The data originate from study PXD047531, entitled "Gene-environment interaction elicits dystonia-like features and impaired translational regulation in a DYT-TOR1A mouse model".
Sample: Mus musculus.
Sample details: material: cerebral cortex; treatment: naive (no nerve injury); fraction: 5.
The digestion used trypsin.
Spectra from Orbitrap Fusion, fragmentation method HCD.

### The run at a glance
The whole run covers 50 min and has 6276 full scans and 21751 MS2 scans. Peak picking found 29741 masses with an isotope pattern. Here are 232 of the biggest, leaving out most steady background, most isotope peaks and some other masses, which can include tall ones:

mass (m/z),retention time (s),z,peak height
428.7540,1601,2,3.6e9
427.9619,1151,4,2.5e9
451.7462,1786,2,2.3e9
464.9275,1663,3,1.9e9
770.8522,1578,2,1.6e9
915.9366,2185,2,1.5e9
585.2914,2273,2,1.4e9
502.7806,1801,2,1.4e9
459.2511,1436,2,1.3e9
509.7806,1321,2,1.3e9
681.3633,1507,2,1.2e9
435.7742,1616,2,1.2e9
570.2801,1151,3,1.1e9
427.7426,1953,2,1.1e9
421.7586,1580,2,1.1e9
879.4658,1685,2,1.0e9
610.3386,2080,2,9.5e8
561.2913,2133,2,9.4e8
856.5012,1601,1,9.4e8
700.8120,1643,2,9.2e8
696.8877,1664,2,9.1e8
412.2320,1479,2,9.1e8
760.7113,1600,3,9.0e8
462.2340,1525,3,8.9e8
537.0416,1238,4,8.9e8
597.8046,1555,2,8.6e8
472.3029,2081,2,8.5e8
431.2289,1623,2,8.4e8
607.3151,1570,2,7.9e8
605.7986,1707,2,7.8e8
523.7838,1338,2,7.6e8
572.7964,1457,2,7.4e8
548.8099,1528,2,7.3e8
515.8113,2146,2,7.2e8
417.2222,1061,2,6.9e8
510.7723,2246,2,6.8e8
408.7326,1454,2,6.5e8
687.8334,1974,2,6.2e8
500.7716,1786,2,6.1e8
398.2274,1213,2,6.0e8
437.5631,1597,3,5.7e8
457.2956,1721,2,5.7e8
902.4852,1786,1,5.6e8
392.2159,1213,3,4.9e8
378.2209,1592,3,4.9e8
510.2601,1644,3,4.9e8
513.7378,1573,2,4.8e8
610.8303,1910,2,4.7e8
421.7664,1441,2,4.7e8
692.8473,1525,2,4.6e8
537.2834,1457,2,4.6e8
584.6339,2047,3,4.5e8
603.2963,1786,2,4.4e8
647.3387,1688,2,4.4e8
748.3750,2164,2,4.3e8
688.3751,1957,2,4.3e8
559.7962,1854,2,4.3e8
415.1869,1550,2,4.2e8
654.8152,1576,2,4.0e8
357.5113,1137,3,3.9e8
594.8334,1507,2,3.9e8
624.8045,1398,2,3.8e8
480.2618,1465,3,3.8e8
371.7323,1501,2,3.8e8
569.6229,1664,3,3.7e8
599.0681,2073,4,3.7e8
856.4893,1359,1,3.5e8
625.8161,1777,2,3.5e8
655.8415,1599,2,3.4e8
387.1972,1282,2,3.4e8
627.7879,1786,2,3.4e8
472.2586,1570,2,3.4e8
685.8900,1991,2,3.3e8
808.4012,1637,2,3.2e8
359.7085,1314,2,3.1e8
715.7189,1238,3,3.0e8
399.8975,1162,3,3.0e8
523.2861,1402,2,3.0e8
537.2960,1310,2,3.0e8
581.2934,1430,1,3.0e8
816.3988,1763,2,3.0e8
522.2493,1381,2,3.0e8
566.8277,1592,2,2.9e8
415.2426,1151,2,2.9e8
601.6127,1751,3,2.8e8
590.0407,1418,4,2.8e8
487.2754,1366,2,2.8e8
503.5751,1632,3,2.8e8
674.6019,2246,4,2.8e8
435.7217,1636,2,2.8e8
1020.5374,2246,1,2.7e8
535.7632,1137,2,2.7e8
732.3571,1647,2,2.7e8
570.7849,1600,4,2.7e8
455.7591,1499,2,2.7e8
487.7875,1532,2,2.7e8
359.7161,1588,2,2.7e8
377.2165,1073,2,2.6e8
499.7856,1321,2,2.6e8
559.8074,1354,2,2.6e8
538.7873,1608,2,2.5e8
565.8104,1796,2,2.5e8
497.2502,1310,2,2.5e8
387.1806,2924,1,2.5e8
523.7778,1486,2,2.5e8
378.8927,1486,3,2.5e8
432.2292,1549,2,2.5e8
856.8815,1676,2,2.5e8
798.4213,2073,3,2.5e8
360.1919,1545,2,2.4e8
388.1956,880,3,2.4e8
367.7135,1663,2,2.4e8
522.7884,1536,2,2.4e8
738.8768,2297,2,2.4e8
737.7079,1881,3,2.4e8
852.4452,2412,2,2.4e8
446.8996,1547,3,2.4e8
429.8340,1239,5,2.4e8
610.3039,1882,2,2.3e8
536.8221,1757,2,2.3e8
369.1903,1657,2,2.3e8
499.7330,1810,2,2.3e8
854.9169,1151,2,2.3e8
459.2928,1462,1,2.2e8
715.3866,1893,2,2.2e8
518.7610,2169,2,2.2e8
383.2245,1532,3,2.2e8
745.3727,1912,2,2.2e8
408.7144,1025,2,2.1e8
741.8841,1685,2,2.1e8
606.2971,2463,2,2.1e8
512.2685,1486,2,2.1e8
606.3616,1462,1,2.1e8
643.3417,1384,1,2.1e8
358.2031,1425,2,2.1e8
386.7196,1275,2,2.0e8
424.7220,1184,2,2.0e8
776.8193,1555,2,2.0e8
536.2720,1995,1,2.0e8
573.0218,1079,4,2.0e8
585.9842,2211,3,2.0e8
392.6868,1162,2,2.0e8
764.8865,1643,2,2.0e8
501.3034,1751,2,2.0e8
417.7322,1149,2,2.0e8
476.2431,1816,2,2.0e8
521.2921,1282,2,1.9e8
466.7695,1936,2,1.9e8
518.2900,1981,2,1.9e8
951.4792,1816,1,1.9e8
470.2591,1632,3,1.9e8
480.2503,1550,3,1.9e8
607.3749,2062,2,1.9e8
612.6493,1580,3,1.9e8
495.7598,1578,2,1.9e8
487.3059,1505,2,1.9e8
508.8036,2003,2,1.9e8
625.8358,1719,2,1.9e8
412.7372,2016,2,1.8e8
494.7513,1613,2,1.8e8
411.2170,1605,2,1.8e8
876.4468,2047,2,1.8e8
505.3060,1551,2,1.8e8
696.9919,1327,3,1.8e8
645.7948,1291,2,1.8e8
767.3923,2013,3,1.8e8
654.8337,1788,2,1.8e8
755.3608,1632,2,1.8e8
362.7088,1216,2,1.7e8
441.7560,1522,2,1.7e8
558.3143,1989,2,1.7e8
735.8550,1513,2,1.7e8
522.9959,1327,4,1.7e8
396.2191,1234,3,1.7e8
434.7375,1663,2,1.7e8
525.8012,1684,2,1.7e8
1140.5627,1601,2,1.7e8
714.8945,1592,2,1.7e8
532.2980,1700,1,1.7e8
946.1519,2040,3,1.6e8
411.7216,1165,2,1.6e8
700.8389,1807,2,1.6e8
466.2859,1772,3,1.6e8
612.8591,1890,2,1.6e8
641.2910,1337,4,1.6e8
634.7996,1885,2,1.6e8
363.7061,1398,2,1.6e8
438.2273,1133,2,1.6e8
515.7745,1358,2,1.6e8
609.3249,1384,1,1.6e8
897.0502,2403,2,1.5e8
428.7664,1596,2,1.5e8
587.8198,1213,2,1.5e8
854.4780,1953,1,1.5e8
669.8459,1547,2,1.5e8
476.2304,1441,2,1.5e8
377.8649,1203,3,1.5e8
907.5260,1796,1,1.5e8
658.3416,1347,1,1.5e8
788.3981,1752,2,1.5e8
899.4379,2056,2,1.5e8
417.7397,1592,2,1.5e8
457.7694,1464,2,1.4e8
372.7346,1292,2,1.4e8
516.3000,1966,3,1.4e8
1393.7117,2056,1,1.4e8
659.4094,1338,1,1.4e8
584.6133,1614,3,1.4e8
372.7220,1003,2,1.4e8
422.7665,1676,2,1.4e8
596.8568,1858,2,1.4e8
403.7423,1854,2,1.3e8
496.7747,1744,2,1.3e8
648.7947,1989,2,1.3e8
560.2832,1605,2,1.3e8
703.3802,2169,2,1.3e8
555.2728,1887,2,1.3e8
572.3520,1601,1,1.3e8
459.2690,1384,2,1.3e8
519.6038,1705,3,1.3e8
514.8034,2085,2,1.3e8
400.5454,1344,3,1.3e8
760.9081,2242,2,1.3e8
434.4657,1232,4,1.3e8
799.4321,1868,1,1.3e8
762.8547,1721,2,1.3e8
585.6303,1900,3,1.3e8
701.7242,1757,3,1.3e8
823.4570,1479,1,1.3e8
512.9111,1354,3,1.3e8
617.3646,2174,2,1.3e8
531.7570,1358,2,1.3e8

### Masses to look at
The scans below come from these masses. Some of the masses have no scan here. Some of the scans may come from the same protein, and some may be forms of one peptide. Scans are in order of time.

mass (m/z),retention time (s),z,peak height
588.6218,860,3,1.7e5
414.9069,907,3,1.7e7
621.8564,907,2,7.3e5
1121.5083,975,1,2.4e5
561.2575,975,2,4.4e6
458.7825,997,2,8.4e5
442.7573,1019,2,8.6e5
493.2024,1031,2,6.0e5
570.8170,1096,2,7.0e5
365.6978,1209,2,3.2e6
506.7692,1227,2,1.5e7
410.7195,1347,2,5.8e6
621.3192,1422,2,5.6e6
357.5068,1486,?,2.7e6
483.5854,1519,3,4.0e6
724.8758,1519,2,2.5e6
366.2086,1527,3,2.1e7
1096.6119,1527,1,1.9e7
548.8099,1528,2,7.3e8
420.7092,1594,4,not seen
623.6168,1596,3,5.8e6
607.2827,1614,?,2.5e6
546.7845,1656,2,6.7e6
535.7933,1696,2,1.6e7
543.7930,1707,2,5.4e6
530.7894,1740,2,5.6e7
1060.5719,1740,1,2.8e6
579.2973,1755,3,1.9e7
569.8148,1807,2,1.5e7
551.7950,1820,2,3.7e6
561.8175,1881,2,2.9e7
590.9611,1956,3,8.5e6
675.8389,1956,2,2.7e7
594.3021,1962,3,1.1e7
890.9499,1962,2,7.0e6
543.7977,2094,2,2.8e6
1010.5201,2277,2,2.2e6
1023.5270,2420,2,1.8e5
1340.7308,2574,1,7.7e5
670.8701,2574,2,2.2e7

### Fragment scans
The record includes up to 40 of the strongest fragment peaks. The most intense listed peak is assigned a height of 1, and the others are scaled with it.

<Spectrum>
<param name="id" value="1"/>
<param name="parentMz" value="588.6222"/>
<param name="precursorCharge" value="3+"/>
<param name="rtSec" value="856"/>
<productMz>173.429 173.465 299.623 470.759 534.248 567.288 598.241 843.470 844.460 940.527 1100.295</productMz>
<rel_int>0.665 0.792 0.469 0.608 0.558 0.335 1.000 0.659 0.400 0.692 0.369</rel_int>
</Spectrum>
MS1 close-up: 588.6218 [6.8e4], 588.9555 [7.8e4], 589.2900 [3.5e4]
Proposed peptide: HM(ox)QANPEPPKKNNDK
Confidence: about even, 60%
From: Ras suppressor protein 1 (Rsu1, Q01730), if the peptide is right
Annotation: {"b5++": 299.623, "y8++": 470.759, "precursor-CH4SO+++": 567.288, "b5": 598.241, "y7": 843.470, "y8": 940.527}

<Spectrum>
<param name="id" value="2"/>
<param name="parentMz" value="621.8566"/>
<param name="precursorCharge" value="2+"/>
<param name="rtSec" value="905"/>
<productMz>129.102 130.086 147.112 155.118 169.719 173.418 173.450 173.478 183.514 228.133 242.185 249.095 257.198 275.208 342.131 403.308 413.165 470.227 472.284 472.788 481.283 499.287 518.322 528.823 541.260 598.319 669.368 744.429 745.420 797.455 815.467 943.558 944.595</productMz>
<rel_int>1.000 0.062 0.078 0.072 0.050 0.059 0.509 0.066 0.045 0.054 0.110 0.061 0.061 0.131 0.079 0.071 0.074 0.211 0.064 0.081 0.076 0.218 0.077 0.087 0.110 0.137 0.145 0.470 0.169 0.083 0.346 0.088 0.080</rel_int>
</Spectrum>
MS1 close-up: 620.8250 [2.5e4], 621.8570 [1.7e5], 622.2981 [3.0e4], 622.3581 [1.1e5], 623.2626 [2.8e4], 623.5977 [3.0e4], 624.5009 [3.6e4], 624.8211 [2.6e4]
Proposed peptide: ADIKAPEDKKK
Confidence: almost certain, 99%
From: ATP synthase F(1) complex subunit gamma, mitochondrial (Atp5f1c, Q91VR2)
Annotation: {"y1-H2O": 129.102, "y1-NH3": 130.086, "y1": 147.112, "y2-H2O": 257.198, "y2": 275.208, "int. PED": 342.131, "y3": 403.308, "int. APED": 413.165, "int. PEDK": 470.227, "y8++": 472.284, "b5-H2O": 481.283, "b5": 499.287, "y4": 518.322, "y9++": 528.823, "int. PEDKK": 598.319, "y6": 744.429, "y7-H2O": 797.455, "y7": 815.467, "y8": 943.558}

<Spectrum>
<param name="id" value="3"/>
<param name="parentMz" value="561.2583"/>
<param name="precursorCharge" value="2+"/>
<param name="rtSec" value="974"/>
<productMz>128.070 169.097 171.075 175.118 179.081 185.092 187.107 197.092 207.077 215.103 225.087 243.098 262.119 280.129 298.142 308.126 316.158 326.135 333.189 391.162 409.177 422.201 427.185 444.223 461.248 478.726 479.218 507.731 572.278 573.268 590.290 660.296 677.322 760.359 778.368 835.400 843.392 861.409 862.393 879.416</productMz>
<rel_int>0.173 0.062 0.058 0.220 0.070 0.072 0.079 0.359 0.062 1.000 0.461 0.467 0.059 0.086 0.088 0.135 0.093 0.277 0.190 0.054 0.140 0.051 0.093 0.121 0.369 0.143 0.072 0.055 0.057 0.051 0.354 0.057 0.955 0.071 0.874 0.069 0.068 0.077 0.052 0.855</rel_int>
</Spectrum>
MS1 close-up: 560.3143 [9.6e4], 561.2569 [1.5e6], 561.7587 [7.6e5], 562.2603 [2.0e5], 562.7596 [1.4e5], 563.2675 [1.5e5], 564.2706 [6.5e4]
Proposed peptide: (+26)-ESTTSEQSAR
Confidence: highly likely, 90%
From: ATP synthase F(1) complex subunit gamma, mitochondrial (Atp5f1c, Q91VR2)
Annotation: {"a1": 128.070, "y1": 175.118, "a2": 215.103, "b2-H2O": 225.087, "b2": 243.098, "y3-NH3": 316.158, "b3-H2O": 326.135, "y3": 333.189, "b4-H2O": 427.185, "y4-NH3": 444.223, "y4": 461.248, "y5-H2O": 572.278, "y5-NH3": 573.268, "y5": 590.290, "y6-NH3": 660.296, "y6": 677.322, "y7-H2O": 760.359, "y7": 778.368, "y8-H2O": 861.409, "y8-NH3": 862.393, "y8": 879.416}

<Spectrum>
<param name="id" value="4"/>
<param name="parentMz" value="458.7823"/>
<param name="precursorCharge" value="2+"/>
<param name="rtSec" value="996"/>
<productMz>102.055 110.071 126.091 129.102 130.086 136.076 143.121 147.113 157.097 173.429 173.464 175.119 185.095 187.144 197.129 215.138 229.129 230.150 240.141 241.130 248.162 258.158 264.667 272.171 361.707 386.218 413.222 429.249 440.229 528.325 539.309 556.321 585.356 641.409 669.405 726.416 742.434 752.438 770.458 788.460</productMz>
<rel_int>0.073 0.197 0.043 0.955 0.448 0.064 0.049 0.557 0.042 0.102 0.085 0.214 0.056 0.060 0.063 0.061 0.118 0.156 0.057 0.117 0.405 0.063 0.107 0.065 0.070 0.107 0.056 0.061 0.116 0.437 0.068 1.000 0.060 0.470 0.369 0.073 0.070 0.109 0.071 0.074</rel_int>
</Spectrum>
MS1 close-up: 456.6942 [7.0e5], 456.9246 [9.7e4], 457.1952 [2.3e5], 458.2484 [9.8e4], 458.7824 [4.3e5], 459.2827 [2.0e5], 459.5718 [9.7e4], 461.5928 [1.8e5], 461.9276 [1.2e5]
Proposed peptide: TRQAVITK
Confidence: highly likely, 90%
From: ATP synthase F(1) complex subunit gamma, mitochondrial (Atp5f1c, Q91VR2)
Annotation: {"y1-H2O": 129.102, "y1-NH3": 130.086, "y1": 147.113, "int. IT-CO": 187.144, "int. IT-H2O": 197.129, "int. IT": 215.138, "b4++": 229.129, "y2-H2O": 230.150, "b2-H2O": 240.141, "b2-NH3": 241.130, "y2": 248.162, "b2": 258.158, "b3": 386.218, "b4-NH3": 440.229, "a5": 528.325, "b5": 556.321, "y6-H2O": 641.409, "b6": 669.405, "b7-H2O": 752.438, "b7": 770.458}

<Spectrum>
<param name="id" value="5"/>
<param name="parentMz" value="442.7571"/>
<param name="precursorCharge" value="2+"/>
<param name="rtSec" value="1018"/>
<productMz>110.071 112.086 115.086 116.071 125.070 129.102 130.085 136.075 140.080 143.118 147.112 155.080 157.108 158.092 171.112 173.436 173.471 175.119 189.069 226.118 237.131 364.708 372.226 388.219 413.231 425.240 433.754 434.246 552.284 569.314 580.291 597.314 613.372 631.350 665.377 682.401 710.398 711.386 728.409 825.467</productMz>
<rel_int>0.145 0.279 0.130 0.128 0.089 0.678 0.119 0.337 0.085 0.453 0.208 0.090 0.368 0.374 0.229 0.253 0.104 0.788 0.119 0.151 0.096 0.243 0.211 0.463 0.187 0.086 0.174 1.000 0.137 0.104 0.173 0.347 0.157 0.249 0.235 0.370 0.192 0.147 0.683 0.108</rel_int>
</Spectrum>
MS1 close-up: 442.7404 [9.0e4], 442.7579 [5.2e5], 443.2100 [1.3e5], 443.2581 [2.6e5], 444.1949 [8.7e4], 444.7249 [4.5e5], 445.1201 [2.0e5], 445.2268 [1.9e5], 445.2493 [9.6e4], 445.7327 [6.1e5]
Proposed peptide: RPGATGGLR
Confidence: more likely than not, 80%
From: Transmembrane protein 229A (Tmem229a, B9EJI9), if the peptide is right
Annotation: {"R-NH3 immonium": 112.086, "int. GL-CO": 143.118, "y1-H2O": 157.108, "y1-NH3": 158.092, "int. GL": 171.112, "y1": 175.119, "int. PGA": 226.118, "y8++": 364.708, "precursor-H2O++": 433.754, "precursor-NH3++": 434.246, "b7-NH3": 580.291, "b7": 597.314, "y7": 631.350, "a8": 682.401, "b8": 710.398, "y8-NH3": 711.386, "y8": 728.409}

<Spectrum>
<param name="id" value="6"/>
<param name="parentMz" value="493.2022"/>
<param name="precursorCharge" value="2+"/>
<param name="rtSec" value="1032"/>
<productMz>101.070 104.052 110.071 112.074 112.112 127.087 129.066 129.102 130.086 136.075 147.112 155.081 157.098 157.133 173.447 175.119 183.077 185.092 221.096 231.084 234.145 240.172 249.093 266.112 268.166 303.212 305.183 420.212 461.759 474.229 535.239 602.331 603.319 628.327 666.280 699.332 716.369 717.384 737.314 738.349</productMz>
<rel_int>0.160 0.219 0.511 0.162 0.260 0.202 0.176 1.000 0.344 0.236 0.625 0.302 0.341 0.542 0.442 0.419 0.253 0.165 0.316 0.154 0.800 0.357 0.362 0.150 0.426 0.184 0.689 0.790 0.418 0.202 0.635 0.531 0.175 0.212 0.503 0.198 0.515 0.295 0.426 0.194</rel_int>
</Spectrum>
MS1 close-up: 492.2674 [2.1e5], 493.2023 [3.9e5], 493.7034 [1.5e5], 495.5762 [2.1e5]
Proposed peptide: M(ox)TAMDN(deam)ASK
Confidence: almost certain, 99%
From: ATP synthase F(1) complex subunit gamma, mitochondrial (Atp5f1c, Q91VR2)
Annotation: {"M immonium": 104.052, "y1-H2O": 129.102, "y1-NH3": 130.086, "y1": 147.112, "b2-CH4SO": 185.092, "a2": 221.096, "b2-H2O": 231.084, "y2": 234.145, "b2": 249.093, "y3": 305.183, "y4": 420.212, "y5": 535.239, "y6": 666.280, "y7": 737.314}

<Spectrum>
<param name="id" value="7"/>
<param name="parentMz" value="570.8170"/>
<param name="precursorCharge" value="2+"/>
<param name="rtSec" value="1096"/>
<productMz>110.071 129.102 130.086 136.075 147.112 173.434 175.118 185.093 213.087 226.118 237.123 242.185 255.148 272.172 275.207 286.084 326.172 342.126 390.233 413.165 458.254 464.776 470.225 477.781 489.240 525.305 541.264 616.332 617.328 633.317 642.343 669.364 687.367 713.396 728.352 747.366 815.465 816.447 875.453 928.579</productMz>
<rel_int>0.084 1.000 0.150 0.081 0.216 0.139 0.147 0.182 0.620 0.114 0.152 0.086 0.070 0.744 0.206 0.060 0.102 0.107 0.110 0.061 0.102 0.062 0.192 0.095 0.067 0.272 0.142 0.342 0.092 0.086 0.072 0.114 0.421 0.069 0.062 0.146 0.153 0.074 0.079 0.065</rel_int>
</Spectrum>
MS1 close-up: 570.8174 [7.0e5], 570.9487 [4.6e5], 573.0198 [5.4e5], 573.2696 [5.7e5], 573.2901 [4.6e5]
Proposed peptide: (+26)-ADIKAPEDKK
Confidence: highly likely, 85%
From: ATP synthase F(1) complex subunit gamma, mitochondrial (Atp5f1c, Q91VR2)
Annotation: {"y1-H2O": 129.102, "y1-NH3": 130.086, "y1": 147.112, "a2": 185.093, "b2": 213.087, "int. IK": 242.185, "y2": 275.207, "b3": 326.172, "y3": 390.233, "int. APED": 413.165, "y8++": 464.776, "int. PEDK": 470.225, "b5": 525.305, "y5": 616.332, "y6-H2O": 669.364, "y6": 687.367, "y7": 815.465}

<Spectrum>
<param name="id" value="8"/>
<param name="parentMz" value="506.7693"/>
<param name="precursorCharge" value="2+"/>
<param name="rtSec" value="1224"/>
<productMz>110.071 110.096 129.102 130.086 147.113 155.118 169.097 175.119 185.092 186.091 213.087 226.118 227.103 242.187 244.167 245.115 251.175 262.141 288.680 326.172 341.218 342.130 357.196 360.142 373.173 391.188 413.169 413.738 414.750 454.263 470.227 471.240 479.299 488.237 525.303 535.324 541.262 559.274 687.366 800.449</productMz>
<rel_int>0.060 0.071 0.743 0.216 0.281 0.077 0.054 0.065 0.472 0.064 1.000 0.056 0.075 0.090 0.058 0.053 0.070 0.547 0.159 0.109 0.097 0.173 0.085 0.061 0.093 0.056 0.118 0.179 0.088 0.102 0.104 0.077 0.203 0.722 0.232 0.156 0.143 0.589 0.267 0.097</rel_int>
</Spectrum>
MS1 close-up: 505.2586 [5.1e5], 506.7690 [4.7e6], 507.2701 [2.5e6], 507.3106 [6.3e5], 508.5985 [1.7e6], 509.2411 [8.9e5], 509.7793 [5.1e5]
Compared with scan 7, the neutral mass is about 128.10 Da lighter. Recurring here: scan 7's b2, b3, b5 and y1. Moved by the same mass: scan 7's y3 to 262.141 (y2 here), y5 to 488.237 (y4 here), y6 to 559.274 (y5 here), y7 to 687.366 (y6 here).
Proposed peptide: (+26)-ADIKAPEDK
Confidence: highly likely, 90%
From: ATP synthase F(1) complex subunit gamma, mitochondrial (Atp5f1c, Q91VR2)
Annotation: {"y1-H2O": 129.102, "y1-NH3": 130.086, "y1": 147.113, "int. AP": 169.097, "a2": 185.092, "b2": 213.087, "int. PE": 227.103, "int. IK": 242.187, "y2-NH3": 245.115, "y2": 262.141, "b3": 326.172, "int. PED": 342.130, "y3-H2O": 373.173, "y3": 391.188, "int. APED": 413.169, "b4": 454.263, "y4-H2O": 470.227, "y4": 488.237, "b5": 525.303, "y5-H2O": 541.262, "y5": 559.274, "y6": 687.366, "y7": 800.449}

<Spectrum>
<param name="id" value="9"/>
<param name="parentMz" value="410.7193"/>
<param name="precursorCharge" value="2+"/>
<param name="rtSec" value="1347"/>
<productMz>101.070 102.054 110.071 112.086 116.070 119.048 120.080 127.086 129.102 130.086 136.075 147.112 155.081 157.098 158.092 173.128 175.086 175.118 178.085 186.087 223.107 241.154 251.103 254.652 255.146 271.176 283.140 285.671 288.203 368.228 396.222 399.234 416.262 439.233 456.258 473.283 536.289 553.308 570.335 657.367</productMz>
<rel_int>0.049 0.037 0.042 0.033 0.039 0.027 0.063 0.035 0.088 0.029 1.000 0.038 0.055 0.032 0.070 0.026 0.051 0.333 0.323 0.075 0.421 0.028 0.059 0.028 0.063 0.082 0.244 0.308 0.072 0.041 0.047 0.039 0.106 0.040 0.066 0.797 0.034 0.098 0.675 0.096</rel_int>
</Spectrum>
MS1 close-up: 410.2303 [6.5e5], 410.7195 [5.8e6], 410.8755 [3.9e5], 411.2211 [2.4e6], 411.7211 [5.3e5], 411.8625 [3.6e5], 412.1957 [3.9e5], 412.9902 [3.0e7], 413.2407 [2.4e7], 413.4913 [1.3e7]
Proposed peptide: YSPGQLR
Confidence: almost certain, 99%
From: Matrix-remodeling-associated protein 7 (Mxra7, Q9CZH7)
Annotation: {"Q immonium": 101.070, "R-NH3 immonium": 112.086, "int. PG-CO": 127.086, "Y immonium": 136.075, "int. PG": 155.081, "y1-NH3": 158.092, "y1": 175.118, "int. GQ": 186.087, "a2": 223.107, "b2": 251.103, "y2-NH3": 271.176, "int. PGQ": 283.140, "y5++": 285.671, "y2": 288.203, "int. PGQL": 396.222, "y3-NH3": 399.234, "y3": 416.262, "y4-NH3": 456.258, "y4": 473.283, "y5-NH3": 553.308, "y5": 570.335, "y6": 657.367}

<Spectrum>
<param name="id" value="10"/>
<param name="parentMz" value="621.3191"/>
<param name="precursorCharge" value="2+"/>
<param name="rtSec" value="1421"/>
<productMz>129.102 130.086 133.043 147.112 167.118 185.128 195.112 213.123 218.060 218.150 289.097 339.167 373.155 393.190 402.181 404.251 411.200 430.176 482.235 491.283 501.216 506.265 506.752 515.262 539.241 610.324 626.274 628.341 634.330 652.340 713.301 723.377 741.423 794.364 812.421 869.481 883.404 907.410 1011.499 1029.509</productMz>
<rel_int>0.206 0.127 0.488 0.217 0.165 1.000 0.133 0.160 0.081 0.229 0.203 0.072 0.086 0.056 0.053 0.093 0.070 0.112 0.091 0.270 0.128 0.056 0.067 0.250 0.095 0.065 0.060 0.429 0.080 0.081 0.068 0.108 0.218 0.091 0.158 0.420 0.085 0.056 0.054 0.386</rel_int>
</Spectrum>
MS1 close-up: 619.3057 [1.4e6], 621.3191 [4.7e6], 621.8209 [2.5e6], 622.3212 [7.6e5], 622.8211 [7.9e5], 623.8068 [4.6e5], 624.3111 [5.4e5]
Proposed peptide: (ac)-GLC(cam)GAIHSSVAK
Confidence: highly likely, 85%
From: ATP synthase F(1) complex subunit gamma, mitochondrial (Atp5f1c, Q91VR2)
Annotation: {"y1-H2O": 129.102, "y1-NH3": 130.086, "C(cam) immonium": 133.043, "y1": 147.112, "a2": 185.128, "b2-H2O": 195.112, "b2": 213.123, "int. C(cam)G": 218.060, "y2": 218.150, "int. C(cam)GA": 289.097, "b3": 373.155, "a4": 402.181, "y4": 404.251, "int. HSSV": 411.200, "b4": 430.176, "y5": 491.283, "b5": 501.216, "y10-NH3++": 506.752, "y10++": 515.262, "y6-H2O": 610.324, "y6": 628.341, "y7": 741.423, "y9": 869.481, "b9-H2O": 907.410, "y10-H2O": 1011.499, "y10": 1029.509}

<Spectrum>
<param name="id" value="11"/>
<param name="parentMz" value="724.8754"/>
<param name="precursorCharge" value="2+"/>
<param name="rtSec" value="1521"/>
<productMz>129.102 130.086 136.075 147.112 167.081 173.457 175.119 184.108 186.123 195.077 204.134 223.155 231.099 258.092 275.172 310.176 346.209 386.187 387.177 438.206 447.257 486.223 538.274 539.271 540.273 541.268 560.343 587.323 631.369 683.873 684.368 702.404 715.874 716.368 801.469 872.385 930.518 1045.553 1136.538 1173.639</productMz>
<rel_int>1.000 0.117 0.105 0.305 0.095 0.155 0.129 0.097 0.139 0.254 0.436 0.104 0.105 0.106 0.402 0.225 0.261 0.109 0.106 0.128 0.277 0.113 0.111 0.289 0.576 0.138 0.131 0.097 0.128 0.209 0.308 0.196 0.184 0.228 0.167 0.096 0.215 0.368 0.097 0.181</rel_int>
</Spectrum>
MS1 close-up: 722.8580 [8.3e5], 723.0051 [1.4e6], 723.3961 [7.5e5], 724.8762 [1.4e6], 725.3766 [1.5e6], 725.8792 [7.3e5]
Proposed peptide: QM(ox)KN(deam)EVAALTAAGK
Confidence: almost certain, 99%
From: ATP synthase F(1) complex subunit gamma, mitochondrial (Atp5f1c, Q91VR2)
Annotation: {"y1-H2O": 129.102, "y1-NH3": 130.086, "y1": 147.112, "y2-H2O": 186.123, "y2": 204.134, "b2-H2O": 258.092, "y3": 275.172, "y4": 346.209, "b3-H2O": 386.187, "y5": 447.257, "y6": 560.343, "y12++": 587.323, "y7": 631.369, "y8": 702.404, "precursor-H2O++": 715.874, "precursor-NH3++": 716.368, "y9": 801.469, "b8-NH3": 872.385, "y10": 930.518, "y11": 1045.553, "y12": 1173.639}

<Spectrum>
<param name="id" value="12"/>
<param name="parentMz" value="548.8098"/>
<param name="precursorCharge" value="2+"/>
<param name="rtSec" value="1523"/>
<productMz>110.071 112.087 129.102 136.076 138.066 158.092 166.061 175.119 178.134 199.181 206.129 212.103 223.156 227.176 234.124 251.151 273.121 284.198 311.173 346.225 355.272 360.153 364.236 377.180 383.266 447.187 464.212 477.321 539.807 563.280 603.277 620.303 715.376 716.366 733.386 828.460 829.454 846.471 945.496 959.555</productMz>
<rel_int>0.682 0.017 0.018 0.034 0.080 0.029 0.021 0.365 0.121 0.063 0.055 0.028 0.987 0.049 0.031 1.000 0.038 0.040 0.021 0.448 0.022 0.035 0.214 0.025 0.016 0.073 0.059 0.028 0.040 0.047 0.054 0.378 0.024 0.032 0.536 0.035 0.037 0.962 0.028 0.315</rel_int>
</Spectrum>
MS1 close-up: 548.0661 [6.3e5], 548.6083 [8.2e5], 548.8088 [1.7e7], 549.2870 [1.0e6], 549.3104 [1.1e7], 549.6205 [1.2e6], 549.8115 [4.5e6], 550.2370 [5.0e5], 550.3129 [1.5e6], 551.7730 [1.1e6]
Proposed peptide: HLIIGVSSDR
Confidence: almost certain, 99%
From: ATP synthase F(1) complex subunit gamma, mitochondrial (Atp5f1c, Q91VR2)
Annotation: {"H immonium": 110.071, "R-NH3 immonium": 112.087, "y1-NH3": 158.092, "y1": 175.119, "int. LI-CO": 199.181, "a2": 223.156, "int. LI": 227.176, "b2": 251.151, "y2-NH3": 273.121, "int. IIG": 284.198, "b3-H2O": 346.225, "y3-NH3": 360.153, "b3": 364.236, "y3": 377.180, "int. IIGV": 383.266, "y4-NH3": 447.187, "y4": 464.212, "b4": 477.321, "precursor-H2O++": 539.807, "y5": 563.280, "y6-NH3": 603.277, "y6": 620.303, "y7-H2O": 715.376, "y7-NH3": 716.366, "y7": 733.386, "y8-H2O": 828.460, "y8": 846.471, "y9": 959.555}

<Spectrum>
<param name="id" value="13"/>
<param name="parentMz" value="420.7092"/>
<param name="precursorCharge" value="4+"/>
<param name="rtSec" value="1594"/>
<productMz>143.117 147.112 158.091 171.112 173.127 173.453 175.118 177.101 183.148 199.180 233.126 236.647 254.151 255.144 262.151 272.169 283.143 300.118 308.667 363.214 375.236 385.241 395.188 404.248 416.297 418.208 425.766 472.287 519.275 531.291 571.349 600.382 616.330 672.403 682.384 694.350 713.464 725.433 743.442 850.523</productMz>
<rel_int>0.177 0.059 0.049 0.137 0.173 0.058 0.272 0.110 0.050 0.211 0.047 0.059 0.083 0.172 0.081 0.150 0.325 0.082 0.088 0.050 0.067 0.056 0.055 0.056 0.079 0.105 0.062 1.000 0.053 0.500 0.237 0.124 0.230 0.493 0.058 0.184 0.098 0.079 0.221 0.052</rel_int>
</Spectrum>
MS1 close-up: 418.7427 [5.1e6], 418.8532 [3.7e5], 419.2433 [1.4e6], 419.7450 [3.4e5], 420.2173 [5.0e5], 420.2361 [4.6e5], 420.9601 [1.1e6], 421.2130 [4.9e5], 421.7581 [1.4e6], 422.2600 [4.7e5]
Proposed peptide: GGFC(cam)NFM(ox)HLKPISR
Confidence: almost certain, 99%
From: Splicing factor U2AF 35 kDa subunit (U2af1, Q9D883)
Annotation: {"y1-NH3": 158.091, "y1": 175.118, "y4++": 236.647, "y2": 262.151, "y3": 375.236, "y7++": 425.766, "y4": 472.287, "y5": 600.382, "y6": 713.464, "y7": 850.523}

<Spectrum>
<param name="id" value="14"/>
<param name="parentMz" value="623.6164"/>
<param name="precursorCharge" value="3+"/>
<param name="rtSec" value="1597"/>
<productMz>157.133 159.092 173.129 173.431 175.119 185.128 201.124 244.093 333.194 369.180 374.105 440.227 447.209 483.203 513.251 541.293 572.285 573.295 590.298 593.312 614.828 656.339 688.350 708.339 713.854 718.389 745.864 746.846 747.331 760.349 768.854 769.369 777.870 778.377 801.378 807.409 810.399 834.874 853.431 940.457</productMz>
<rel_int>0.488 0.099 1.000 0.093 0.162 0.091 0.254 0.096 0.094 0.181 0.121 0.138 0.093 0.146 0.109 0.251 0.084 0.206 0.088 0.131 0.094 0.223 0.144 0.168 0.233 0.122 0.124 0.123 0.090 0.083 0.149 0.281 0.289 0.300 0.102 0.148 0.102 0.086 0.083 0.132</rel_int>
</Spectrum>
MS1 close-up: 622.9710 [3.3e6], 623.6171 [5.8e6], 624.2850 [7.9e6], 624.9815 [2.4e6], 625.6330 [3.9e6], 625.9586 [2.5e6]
Proposed peptide: none found

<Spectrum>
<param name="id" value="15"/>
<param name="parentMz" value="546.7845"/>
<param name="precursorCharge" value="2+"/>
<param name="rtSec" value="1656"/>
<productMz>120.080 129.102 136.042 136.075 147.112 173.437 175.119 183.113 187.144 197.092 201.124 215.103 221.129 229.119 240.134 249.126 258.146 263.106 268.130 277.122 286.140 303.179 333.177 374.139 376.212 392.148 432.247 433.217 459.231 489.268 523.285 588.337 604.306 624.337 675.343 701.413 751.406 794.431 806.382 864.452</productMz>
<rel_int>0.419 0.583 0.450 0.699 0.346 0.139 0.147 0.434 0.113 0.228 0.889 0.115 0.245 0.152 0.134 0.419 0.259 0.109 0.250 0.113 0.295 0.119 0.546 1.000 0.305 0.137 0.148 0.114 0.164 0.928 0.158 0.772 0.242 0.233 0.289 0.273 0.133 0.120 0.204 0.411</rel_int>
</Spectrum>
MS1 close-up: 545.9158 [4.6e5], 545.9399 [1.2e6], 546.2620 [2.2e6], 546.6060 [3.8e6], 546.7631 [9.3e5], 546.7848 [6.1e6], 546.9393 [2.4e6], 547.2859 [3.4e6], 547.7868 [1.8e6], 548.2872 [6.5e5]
Proposed peptide: EVM(diox)IVGVGEK
Confidence: highly likely, 90%
From: ATP synthase F(1) complex subunit gamma, mitochondrial (Atp5f1c, Q91VR2)
Annotation: {"y1-H2O": 129.102, "y1": 147.112, "a2": 201.124, "b2": 229.119, "int. M(diox)I-CO": 249.126, "y2-H2O": 258.146, "int. VM(diox)": 263.106, "int. VGE-H2O": 268.130, "int. M(diox)I": 277.122, "int. VGE": 286.140, "y3": 333.177, "b3-H2O": 374.139, "b3": 392.148, "y4": 432.247, "y5": 489.268, "y6": 588.337, "b5": 604.306, "y7": 701.413, "y8": 864.452}

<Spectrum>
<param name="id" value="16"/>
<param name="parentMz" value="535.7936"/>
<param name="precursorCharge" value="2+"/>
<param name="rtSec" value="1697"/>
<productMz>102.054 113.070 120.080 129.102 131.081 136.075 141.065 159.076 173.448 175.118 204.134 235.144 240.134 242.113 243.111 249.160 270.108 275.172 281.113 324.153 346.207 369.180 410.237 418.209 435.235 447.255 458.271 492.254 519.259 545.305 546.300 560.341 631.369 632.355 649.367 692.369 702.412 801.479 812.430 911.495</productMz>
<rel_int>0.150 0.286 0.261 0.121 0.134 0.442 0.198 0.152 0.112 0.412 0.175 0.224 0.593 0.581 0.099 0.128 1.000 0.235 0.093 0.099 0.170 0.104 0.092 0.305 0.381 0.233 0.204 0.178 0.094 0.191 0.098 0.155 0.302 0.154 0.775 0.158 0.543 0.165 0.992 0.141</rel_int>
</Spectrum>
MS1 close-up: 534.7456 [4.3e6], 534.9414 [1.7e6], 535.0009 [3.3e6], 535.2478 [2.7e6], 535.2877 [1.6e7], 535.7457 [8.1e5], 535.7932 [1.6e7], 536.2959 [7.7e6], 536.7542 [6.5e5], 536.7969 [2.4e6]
Compared with scan 11, the neutral mass is about 378.16 Da lighter. Shared peaks include scan 11's y2, y3, y4, y5, y6, y7, y8 and y9.
Proposed peptide: (+26)-NEVAALTAAGK
Confidence: highly likely, 85%
From: ATP synthase F(1) complex subunit gamma, mitochondrial (Atp5f1c, Q91VR2)
Annotation: {"E immonium": 102.054, "a1": 113.070, "y1-H2O": 129.102, "b1": 141.065, "y2": 204.134, "a2": 242.113, "b2": 270.108, "y3": 275.172, "y4": 346.207, "b3": 369.180, "y5": 447.255, "y6": 560.341, "y7": 631.369, "y8": 702.412, "y9": 801.479}

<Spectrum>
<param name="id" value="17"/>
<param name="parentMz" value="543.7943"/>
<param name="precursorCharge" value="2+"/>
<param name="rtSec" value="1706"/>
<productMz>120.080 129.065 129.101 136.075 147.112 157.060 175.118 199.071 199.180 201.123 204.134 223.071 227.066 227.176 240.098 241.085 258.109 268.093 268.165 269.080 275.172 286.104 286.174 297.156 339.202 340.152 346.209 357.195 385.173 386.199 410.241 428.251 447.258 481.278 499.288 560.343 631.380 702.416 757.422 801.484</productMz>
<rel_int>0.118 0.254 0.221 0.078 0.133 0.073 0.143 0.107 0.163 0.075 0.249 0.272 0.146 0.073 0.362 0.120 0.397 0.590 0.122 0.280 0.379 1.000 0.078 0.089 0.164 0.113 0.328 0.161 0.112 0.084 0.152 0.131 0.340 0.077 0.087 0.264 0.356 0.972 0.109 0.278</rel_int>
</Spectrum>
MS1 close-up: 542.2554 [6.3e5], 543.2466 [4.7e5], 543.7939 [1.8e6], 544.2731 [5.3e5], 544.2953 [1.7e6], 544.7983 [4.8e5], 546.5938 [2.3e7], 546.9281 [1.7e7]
Relative to scan 16, this peptide measures about 16.00 Da heavier. Recurring here: scan 16's y2, y3, y4, y5, y6, y7, y8 and y9. Moved by the same mass: scan 16's b2 to 286.104, b3 to 385.173.
Proposed peptide: (ac)-NEVAALTAAGK
Confidence: more likely than not, 80%
From: ATP synthase F(1) complex subunit gamma, mitochondrial (Atp5f1c, Q91VR2), if the peptide is right
Annotation: {"a1": 129.065, "y1-H2O": 129.101, "y1": 147.112, "b1": 157.060, "y2": 204.134, "a2": 258.109, "b2-H2O": 268.093, "b2-NH3": 269.080, "y3": 275.172, "b2": 286.104, "y4": 346.209, "b3": 385.173, "y5": 447.258, "y6": 560.343, "y7": 631.380, "y8": 702.416, "y9": 801.484}

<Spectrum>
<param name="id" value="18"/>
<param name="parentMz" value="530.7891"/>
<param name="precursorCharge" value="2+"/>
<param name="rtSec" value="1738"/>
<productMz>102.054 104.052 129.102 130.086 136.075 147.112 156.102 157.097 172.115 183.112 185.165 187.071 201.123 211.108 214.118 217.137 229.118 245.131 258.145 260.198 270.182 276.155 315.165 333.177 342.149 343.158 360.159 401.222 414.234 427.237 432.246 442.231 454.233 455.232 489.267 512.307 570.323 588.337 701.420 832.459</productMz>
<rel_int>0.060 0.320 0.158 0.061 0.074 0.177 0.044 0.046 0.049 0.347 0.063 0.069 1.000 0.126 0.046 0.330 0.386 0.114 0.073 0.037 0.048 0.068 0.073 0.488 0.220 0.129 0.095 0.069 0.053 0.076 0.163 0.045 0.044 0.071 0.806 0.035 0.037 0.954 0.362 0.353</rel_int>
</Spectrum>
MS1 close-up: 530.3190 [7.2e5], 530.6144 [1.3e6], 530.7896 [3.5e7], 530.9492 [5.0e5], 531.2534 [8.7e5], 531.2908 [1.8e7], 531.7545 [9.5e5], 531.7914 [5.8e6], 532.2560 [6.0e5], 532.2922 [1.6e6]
Against scan 15, this peptide measures about 31.99 Da lighter. Recurring here: scan 15's b2, y1, y3, y4, y5, y6 and y7. Shifted by that mass: scan 15's b3 to 360.159, y8 to 832.459.
Proposed peptide: EVMIVGVGEK
Confidence: almost certain, 99%
From: ATP synthase F(1) complex subunit gamma, mitochondrial (Atp5f1c, Q91VR2)
Annotation: {"a1": 102.054, "M immonium": 104.052, "y1-H2O": 129.102, "y1-NH3": 130.086, "y1": 147.112, "int. VG": 157.097, "int. GE": 187.071, "a2": 201.123, "b2-H2O": 211.108, "int. GVG": 214.118, "int. MI-CO": 217.137, "b2": 229.118, "int. MI": 245.131, "y2-H2O": 258.145, "int. IVG": 270.182, "y2": 276.155, "y3-H2O": 315.165, "y3": 333.177, "b3-H2O": 342.149, "b3": 360.159, "int. MIVG": 401.222, "y4-H2O": 414.234, "y4": 432.246, "b4-H2O": 455.232, "y5": 489.267, "y6-H2O": 570.323, "y6": 588.337, "y7": 701.420, "y8": 832.459}

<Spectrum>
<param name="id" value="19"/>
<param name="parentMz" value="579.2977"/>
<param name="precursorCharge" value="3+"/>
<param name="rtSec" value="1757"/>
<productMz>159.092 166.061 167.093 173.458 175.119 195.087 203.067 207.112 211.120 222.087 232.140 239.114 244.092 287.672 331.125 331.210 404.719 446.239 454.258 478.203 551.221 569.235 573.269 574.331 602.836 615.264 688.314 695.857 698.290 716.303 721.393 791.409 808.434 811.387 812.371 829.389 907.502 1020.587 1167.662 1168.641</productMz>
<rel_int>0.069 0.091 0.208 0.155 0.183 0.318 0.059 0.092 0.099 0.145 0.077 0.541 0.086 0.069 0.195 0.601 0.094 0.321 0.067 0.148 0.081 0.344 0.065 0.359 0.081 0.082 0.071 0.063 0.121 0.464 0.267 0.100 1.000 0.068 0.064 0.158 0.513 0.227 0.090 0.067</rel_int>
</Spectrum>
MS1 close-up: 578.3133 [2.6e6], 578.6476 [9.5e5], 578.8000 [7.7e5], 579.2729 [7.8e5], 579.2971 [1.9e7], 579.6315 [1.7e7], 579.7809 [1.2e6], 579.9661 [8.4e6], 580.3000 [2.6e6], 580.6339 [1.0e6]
Proposed peptide: THSDQFLVSFKDVGR
Confidence: almost certain, 99%
From: ATP synthase F(1) complex subunit gamma, mitochondrial (Atp5f1c, Q91VR2)
Annotation: {"y1": 175.119, "int. SD": 203.067, "a2": 211.120, "y2": 232.140, "b2": 239.114, "int. DQ": 244.092, "y5++": 287.672, "int. SDQ": 331.125, "y3": 331.210, "y7++": 404.719, "y4": 446.239, "y8++": 454.258, "b5-H2O": 551.221, "b5": 569.235, "b10-NH3++": 573.269, "y5": 574.331, "b6-H2O": 698.290, "b6": 716.303, "y6": 721.393, "y7-NH3": 791.409, "y7": 808.434, "b7-H2O": 811.387, "b7-NH3": 812.371, "b7": 829.389, "y8": 907.502, "y9": 1020.587, "y10": 1167.662}

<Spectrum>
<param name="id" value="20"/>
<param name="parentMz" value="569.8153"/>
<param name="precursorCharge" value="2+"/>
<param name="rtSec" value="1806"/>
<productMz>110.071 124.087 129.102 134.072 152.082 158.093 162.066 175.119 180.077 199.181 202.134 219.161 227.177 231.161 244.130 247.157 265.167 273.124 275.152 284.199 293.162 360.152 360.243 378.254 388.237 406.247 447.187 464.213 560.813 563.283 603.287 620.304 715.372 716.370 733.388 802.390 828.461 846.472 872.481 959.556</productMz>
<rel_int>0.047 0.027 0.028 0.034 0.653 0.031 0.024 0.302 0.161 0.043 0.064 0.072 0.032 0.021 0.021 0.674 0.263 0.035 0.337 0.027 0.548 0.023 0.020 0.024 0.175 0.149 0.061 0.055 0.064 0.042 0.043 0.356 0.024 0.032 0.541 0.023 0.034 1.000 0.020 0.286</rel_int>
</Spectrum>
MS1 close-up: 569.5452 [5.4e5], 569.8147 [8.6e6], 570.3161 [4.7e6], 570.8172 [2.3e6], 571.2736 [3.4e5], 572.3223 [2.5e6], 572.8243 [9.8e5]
Against scan 12, the neutral mass is about 42.01 Da heavier. The peaks in common include scan 12's y1, y4, y5, y6, y7, y8 and y9. Shifted by that mass: scan 12's b2 to 293.162, b3 to 406.247.
Proposed peptide: (ac)-HLIIGVSSDR
Confidence: highly likely, 90%
From: ATP synthase F(1) complex subunit gamma, mitochondrial (Atp5f1c, Q91VR2)
Annotation: {"H immonium": 110.071, "a1": 152.082, "y1-NH3": 158.093, "y1": 175.119, "b1": 180.077, "int. LI-CO": 199.181, "int. LI": 227.177, "int. GVS": 244.130, "a2": 265.167, "y2-NH3": 273.124, "b2-H2O": 275.152, "int. IIG": 284.199, "b2": 293.162, "y3-NH3": 360.152, "a3": 378.254, "b3-H2O": 388.237, "b3": 406.247, "y4-NH3": 447.187, "y4": 464.213, "precursor-H2O++": 560.813, "y5": 563.283, "y6": 620.304, "y7-H2O": 715.372, "y7": 733.388, "y8-H2O": 828.461, "y8": 846.472, "y9": 959.556}

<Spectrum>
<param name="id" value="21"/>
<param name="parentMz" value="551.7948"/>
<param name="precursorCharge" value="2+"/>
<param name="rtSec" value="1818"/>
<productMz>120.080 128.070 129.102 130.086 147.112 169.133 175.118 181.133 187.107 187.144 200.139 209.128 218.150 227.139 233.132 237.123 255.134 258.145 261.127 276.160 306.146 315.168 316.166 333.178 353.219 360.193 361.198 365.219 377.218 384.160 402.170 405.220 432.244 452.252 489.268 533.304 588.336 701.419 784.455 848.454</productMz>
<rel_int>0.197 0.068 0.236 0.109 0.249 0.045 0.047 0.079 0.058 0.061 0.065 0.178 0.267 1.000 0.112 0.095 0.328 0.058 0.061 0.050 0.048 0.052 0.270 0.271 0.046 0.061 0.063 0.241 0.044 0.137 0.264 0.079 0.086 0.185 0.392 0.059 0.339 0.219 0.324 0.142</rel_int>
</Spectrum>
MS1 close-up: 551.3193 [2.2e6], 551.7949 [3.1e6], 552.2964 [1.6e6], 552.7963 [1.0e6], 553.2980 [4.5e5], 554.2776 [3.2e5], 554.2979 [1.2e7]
Compared with scan 18, this peptide measures about 42.01 Da heavier. Recurring here: that scan's y1, y3, y4, y5, y6 and y7. Moved by the same mass: that scan's b3 to 402.170.
Proposed peptide: (+26)-EVM(ox)IVGVGEK
Confidence: more likely than not, 75%
From: ATP synthase F(1) complex subunit gamma, mitochondrial (Atp5f1c, Q91VR2), if the peptide is right
Annotation: {"a1": 128.070, "y1-H2O": 129.102, "y1-NH3": 130.086, "y1": 147.112, "a2": 227.139, "int. M(ox)I-CO": 233.132, "b2-H2O": 237.123, "b2": 255.134, "y2-H2O": 258.145, "int. M(ox)I": 261.127, "y3-H2O": 315.168, "y3": 333.178, "int. VM(ox)I": 360.193, "b3-H2O": 384.160, "b3": 402.170, "y4": 432.244, "y5": 489.268, "y6": 588.336, "y7": 701.419, "y8-CH4SO": 784.455, "y8": 848.454}

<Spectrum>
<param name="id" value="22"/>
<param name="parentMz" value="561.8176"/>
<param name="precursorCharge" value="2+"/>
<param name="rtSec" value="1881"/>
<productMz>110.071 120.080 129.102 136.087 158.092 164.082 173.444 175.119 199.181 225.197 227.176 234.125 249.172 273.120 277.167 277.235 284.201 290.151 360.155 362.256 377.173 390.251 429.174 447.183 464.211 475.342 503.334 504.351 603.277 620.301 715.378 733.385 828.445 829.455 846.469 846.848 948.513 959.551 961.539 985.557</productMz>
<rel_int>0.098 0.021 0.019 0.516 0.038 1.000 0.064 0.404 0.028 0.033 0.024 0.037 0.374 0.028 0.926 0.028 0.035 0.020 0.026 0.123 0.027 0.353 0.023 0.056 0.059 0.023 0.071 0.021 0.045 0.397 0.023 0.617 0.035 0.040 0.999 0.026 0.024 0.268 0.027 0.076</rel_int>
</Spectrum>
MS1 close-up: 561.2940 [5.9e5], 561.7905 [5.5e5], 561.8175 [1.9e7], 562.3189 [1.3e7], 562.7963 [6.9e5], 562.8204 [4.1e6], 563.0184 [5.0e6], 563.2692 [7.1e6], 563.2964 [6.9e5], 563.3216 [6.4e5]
Compared with scan 12, the neutral mass is about 26.02 Da heavier. Shared peaks include that scan's y1, y4, y6, y7, y8 and y9. Moved by the same mass: that scan's b2 to 277.167, b3 to 390.251, b4 to 503.334.
Proposed peptide: (+26)-HLIIGVSSDR
Confidence: highly likely, 90%
From: ATP synthase F(1) complex subunit gamma, mitochondrial (Atp5f1c, Q91VR2)
Annotation: {"H immonium": 110.071, "a1": 136.087, "y1-NH3": 158.092, "b1": 164.082, "y1": 175.119, "int. LI-CO": 199.181, "int. LI": 227.176, "a2": 249.172, "y2-NH3": 273.120, "b2": 277.167, "y2": 290.151, "y3-NH3": 360.155, "a3": 362.256, "b3": 390.251, "y4-NH3": 447.183, "y4": 464.211, "a4": 475.342, "b4": 503.334, "y6-NH3": 603.277, "y6": 620.301, "y7-H2O": 715.378, "y7": 733.385, "y8": 846.469, "b9": 948.513, "y9": 959.551}

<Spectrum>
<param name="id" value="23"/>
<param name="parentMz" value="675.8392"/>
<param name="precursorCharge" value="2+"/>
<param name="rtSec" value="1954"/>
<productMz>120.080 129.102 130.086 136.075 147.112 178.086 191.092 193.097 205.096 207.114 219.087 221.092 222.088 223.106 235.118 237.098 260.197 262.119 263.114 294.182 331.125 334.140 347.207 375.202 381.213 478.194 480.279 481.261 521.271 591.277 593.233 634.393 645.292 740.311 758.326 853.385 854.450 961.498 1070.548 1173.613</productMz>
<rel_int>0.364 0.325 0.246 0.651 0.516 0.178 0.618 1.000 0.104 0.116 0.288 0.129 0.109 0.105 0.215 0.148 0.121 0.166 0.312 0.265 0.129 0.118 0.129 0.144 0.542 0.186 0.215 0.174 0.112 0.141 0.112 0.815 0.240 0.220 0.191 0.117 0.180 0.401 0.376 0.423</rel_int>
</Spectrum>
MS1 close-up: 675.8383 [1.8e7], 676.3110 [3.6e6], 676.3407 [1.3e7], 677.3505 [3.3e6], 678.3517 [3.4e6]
Proposed peptide: (ac)-THSDQFLVSFK
Confidence: highly likely, 85%
From: ATP synthase F(1) complex subunit gamma, mitochondrial (Atp5f1c, Q91VR2)
Annotation: {"F immonium": 120.080, "y1-H2O": 129.102, "y1-NH3": 130.086, "y1": 147.112, "b2-H2O": 263.114, "y2": 294.182, "int. SDQ": 331.125, "y3": 381.213, "int. SDQF": 478.194, "y4": 480.279, "b5-H2O": 593.233, "b7-H2O": 853.385, "y9": 1070.548}

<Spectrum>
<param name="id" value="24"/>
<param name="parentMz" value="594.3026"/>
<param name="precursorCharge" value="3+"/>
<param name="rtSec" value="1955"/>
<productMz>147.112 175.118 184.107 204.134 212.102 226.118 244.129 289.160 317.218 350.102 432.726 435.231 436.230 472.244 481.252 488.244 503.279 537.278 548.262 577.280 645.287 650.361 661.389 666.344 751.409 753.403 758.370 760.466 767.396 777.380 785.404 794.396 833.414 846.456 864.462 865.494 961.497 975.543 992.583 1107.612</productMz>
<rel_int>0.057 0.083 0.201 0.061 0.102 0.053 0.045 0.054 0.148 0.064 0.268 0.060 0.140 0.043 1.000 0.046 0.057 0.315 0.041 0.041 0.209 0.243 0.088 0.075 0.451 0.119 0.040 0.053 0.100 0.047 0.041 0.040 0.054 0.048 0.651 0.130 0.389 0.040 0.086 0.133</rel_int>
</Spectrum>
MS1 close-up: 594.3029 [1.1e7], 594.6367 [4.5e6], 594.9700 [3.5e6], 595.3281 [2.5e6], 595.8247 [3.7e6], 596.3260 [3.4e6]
Proposed peptide: (+26)-NASDM(ox)IDKLTLTFNR
Confidence: highly likely, 85%
From: ATP synthase F(1) complex subunit gamma, mitochondrial (Atp5f1c, Q91VR2)
Annotation: {"y1": 175.118, "a2": 184.107, "b2": 212.102, "y2": 289.160, "int. SDM(ox)": 350.102, "y3": 436.230, "y4": 537.278, "y5": 650.361, "y6": 751.409, "y13-CH4SO++": 753.403, "y13++": 785.404, "y8-NH3": 975.543, "y8": 992.583, "y9": 1107.612}

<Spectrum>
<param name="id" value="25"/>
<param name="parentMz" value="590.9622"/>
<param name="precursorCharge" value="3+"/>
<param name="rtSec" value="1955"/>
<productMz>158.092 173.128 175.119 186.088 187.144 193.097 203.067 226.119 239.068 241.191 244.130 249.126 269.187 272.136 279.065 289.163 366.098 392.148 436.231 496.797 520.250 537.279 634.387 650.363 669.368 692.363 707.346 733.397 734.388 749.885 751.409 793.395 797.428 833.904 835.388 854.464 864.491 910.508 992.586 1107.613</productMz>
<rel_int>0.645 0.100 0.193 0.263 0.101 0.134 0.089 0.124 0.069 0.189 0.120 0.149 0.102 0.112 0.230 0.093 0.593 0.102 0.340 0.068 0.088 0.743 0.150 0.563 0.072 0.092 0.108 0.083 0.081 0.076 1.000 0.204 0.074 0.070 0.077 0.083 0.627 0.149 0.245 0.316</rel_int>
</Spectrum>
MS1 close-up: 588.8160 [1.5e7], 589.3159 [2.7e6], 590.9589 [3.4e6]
Against scan 24, this peptide measures about 10.02 Da lighter. The peaks in common include scan 24's y1, y2, y3, y4, y5, y6, y8 and y9.
Proposed peptide: NASDM(diox)IDKLTLTFNR
Confidence: highly likely, 90%
From: ATP synthase F(1) complex subunit gamma, mitochondrial (Atp5f1c, Q91VR2)
Annotation: {"a2": 158.092, "y1": 175.119, "b2": 186.088, "int. SD": 203.067, "int. DK": 244.130, "y2-NH3": 272.136, "int. DM(diox)": 279.065, "y2": 289.163, "int. SDM(diox)": 366.098, "int. DM(diox)I": 392.148, "y3": 436.231, "y8++": 496.797, "y4-NH3": 520.250, "y4": 537.279, "y5": 650.363, "y11++": 692.363, "y6-H2O": 733.397, "y6-NH3": 734.388, "y12++": 749.885, "y6": 751.409, "y13++": 793.395, "y7": 864.491, "y8": 992.586, "y9": 1107.613}

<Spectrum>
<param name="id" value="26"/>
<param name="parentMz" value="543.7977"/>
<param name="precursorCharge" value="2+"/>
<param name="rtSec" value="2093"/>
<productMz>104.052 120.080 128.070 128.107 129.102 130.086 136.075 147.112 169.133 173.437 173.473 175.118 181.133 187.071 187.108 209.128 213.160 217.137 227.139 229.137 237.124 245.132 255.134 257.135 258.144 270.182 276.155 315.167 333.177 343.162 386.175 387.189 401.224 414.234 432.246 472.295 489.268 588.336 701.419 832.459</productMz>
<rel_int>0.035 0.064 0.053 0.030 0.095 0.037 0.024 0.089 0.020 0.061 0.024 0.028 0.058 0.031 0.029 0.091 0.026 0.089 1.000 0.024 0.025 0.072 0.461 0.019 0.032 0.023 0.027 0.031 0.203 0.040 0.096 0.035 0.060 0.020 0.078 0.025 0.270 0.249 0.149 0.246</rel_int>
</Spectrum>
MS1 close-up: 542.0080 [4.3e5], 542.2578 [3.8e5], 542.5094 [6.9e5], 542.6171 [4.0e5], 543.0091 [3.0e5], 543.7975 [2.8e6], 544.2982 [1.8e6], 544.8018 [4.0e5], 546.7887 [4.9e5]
Relative to scan 18, this peptide measures about 26.02 Da heavier. Shared peaks include that scan's y1, y2, y3, y4, y5, y6, y7 and y8. Shifted by that mass: that scan's b2 to 255.134, b3 to 386.175.
Proposed peptide: (+26)-EVMIVGVGEK
Confidence: highly likely, 90%
From: ATP synthase F(1) complex subunit gamma, mitochondrial (Atp5f1c, Q91VR2)
Annotation: {"M immonium": 104.052, "a1": 128.070, "y1-H2O": 129.102, "y1-NH3": 130.086, "y1": 147.112, "int. GE": 187.071, "int. IV": 213.160, "int. MI-CO": 217.137, "a2": 227.139, "b2-H2O": 237.124, "int. MI": 245.132, "b2": 255.134, "y2-H2O": 258.144, "int. IVG": 270.182, "y2": 276.155, "y3-H2O": 315.167, "y3": 333.177, "int. GVGE": 343.162, "b3": 386.175, "int. MIVG": 401.224, "y4-H2O": 414.234, "y4": 432.246, "y5": 489.268, "y6": 588.336, "y7": 701.419, "y8": 832.459}

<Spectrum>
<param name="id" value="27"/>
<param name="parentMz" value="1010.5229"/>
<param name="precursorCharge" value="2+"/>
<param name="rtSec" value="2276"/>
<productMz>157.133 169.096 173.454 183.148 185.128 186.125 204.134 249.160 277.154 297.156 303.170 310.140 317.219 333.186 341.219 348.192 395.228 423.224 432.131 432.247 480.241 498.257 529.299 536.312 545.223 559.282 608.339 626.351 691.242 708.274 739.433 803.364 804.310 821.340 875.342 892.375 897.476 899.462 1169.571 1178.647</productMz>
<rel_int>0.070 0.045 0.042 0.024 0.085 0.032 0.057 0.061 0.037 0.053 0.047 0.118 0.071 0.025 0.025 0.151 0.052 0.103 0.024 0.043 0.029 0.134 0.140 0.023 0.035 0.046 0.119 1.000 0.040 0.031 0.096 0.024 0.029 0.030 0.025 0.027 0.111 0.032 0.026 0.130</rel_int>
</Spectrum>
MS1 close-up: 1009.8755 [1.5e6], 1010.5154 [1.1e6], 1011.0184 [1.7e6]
Proposed peptide: ALYLSDNDFEILPPDIGK
Confidence: highly likely, 90%
From: Ras suppressor protein 1 (Rsu1, Q01730)
Annotation: {"a2": 157.133, "b2": 185.128, "y2-H2O": 186.125, "y2": 204.134, "int. LY-CO": 249.160, "int. LY": 277.154, "int. PPD": 310.140, "y3": 317.219, "b3": 348.192, "int. LPPD": 423.224, "y4": 432.247, "y5": 529.299, "y6-H2O": 608.339, "y6": 626.351, "y7": 739.433}
Another precursor seems to contribute: IINLGPVM(ox)LISEEQPAQPALPIQPEGTR (3+, m/z 1009.88): y3 333.186, b3 341.219, y5 559.282, y8 897.476, y11 1178.647

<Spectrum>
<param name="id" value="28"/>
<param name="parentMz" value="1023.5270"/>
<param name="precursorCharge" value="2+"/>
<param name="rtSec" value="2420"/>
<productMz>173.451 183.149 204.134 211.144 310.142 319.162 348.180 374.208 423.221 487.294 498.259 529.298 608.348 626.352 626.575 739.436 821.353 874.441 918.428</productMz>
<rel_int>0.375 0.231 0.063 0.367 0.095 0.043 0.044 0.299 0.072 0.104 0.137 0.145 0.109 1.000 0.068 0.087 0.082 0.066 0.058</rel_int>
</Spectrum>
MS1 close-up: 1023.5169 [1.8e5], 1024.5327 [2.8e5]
Proposed peptide: (+26)-ALYLSDNDFEILPPDIGK
Confidence: about even, 40%
From: Ras suppressor protein 1 (Rsu1, Q01730), if the peptide is right
Annotation: {"a2": 183.149, "y2": 204.134, "b2": 211.144, "int. PPD": 310.142, "b3": 374.208, "int. LPPD": 423.221, "b4": 487.294, "y5": 529.298, "y6-H2O": 608.348, "y6": 626.352, "y7": 739.436, "b8": 918.428}

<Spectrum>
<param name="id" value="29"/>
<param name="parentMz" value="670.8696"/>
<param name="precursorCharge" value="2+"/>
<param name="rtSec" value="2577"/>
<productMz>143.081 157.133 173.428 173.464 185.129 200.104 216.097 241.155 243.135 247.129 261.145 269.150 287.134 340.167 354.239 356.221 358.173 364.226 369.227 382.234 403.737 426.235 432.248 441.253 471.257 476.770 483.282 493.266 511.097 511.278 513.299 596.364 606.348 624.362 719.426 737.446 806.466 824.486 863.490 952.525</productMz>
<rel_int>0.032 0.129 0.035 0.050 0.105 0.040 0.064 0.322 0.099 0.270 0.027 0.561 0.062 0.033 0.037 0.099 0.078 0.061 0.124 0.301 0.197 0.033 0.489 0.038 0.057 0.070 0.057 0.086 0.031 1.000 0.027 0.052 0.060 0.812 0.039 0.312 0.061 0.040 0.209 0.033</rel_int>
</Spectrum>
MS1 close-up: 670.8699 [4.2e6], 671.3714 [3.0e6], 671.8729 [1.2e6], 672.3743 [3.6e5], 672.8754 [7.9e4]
Proposed peptide: (+26)-ELIEIISGAAALD
Confidence: highly likely, 90%
From: ATP synthase F(1) complex subunit gamma, mitochondrial (Atp5f1c, Q91VR2)
Annotation: {"int. AA": 143.081, "int. AL-CO": 157.133, "int. AL": 185.129, "int. GAA": 200.104, "int. SGA": 216.097, "a2": 241.155, "int. IE": 243.135, "y2": 247.129, "b2": 269.150, "int. SGAA": 287.134, "a3": 354.239, "int. LIE": 356.221, "b3-H2O": 364.226, "b3": 382.234, "a4": 483.282, "b4-H2O": 493.266, "b4": 511.278, "a5": 596.364, "b5-H2O": 606.348, "b5": 624.362, "b6": 737.446, "b7-H2O": 806.466, "b7": 824.486, "b8-H2O": 863.490}

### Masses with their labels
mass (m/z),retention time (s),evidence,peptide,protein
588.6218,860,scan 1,HM(ox)QANPEPPKKNNDK (uncertain),"Rsu1, if the peptide is right"
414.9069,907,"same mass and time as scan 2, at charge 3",ADIKAPEDKKK,Atp5f1c
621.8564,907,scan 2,ADIKAPEDKKK,Atp5f1c
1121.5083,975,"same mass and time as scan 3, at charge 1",(+26)-ESTTSEQSAR,Atp5f1c
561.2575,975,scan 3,(+26)-ESTTSEQSAR,Atp5f1c
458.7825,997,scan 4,TRQAVITK,Atp5f1c
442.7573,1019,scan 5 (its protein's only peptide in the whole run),RPGATGGLR (uncertain),"Tmem229a, if the peptide is right (rests on one peptide)"
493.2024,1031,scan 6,M(ox)TAMDN(deam)ASK,Atp5f1c
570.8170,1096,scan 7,(+26)-ADIKAPEDKK,Atp5f1c
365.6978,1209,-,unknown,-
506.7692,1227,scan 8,(+26)-ADIKAPEDK,Atp5f1c
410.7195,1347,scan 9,YSPGQLR,Mxra7
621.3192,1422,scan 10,(ac)-GLC(cam)GAIHSSVAK,Atp5f1c
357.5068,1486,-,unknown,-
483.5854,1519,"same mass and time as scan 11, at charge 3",QM(ox)KN(deam)EVAALTAAGK,Atp5f1c
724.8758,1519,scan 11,QM(ox)KN(deam)EVAALTAAGK,Atp5f1c
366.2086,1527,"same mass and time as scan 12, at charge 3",HLIIGVSSDR,Atp5f1c
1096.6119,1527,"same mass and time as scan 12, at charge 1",HLIIGVSSDR,Atp5f1c
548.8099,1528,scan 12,HLIIGVSSDR,Atp5f1c
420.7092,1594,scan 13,GGFC(cam)NFM(ox)HLKPISR,U2af1
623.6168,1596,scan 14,unknown,-
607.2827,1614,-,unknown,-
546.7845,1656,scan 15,EVM(diox)IVGVGEK,Atp5f1c
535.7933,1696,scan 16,(+26)-NEVAALTAAGK,Atp5f1c
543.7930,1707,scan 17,(ac)-NEVAALTAAGK (uncertain),"Atp5f1c, if the peptide is right"
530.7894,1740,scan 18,EVMIVGVGEK,Atp5f1c
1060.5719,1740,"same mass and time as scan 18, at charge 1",EVMIVGVGEK,Atp5f1c
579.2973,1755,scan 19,THSDQFLVSFKDVGR,Atp5f1c
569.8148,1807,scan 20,(ac)-HLIIGVSSDR,Atp5f1c
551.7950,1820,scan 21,(+26)-EVM(ox)IVGVGEK (uncertain),"Atp5f1c, if the peptide is right"
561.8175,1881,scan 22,(+26)-HLIIGVSSDR,Atp5f1c
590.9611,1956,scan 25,NASDM(diox)IDKLTLTFNR,Atp5f1c
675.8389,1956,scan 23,(ac)-THSDQFLVSFK,Atp5f1c
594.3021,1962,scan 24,(+26)-NASDM(ox)IDKLTLTFNR,Atp5f1c
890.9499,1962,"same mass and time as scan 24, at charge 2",(+26)-NASDM(ox)IDKLTLTFNR,Atp5f1c
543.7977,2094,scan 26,(+26)-EVMIVGVGEK,Atp5f1c
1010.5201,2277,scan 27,ALYLSDNDFEILPPDIGK,Rsu1
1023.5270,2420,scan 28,(+26)-ALYLSDNDFEILPPDIGK (only a guess),"Rsu1, if the peptide is right"
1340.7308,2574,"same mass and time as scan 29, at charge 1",(+26)-ELIEIISGAAALD,Atp5f1c
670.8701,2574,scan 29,(+26)-ELIEIISGAAALD,Atp5f1c

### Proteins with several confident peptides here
- Scans 2, 3, 4, 6, 7, 8, 10, 11, 12, 15, 16, 18, 19, 20, 22, 23, 24, 25, 26 and 29: 15 peptides of ATP synthase F(1) complex subunit gamma, mitochondrial (Atp5f1c, Q91VR2). These scans cover residues 80-136, 144-158 and 244-298 of its 298 residues. Scans 17 and 21 may belong here too.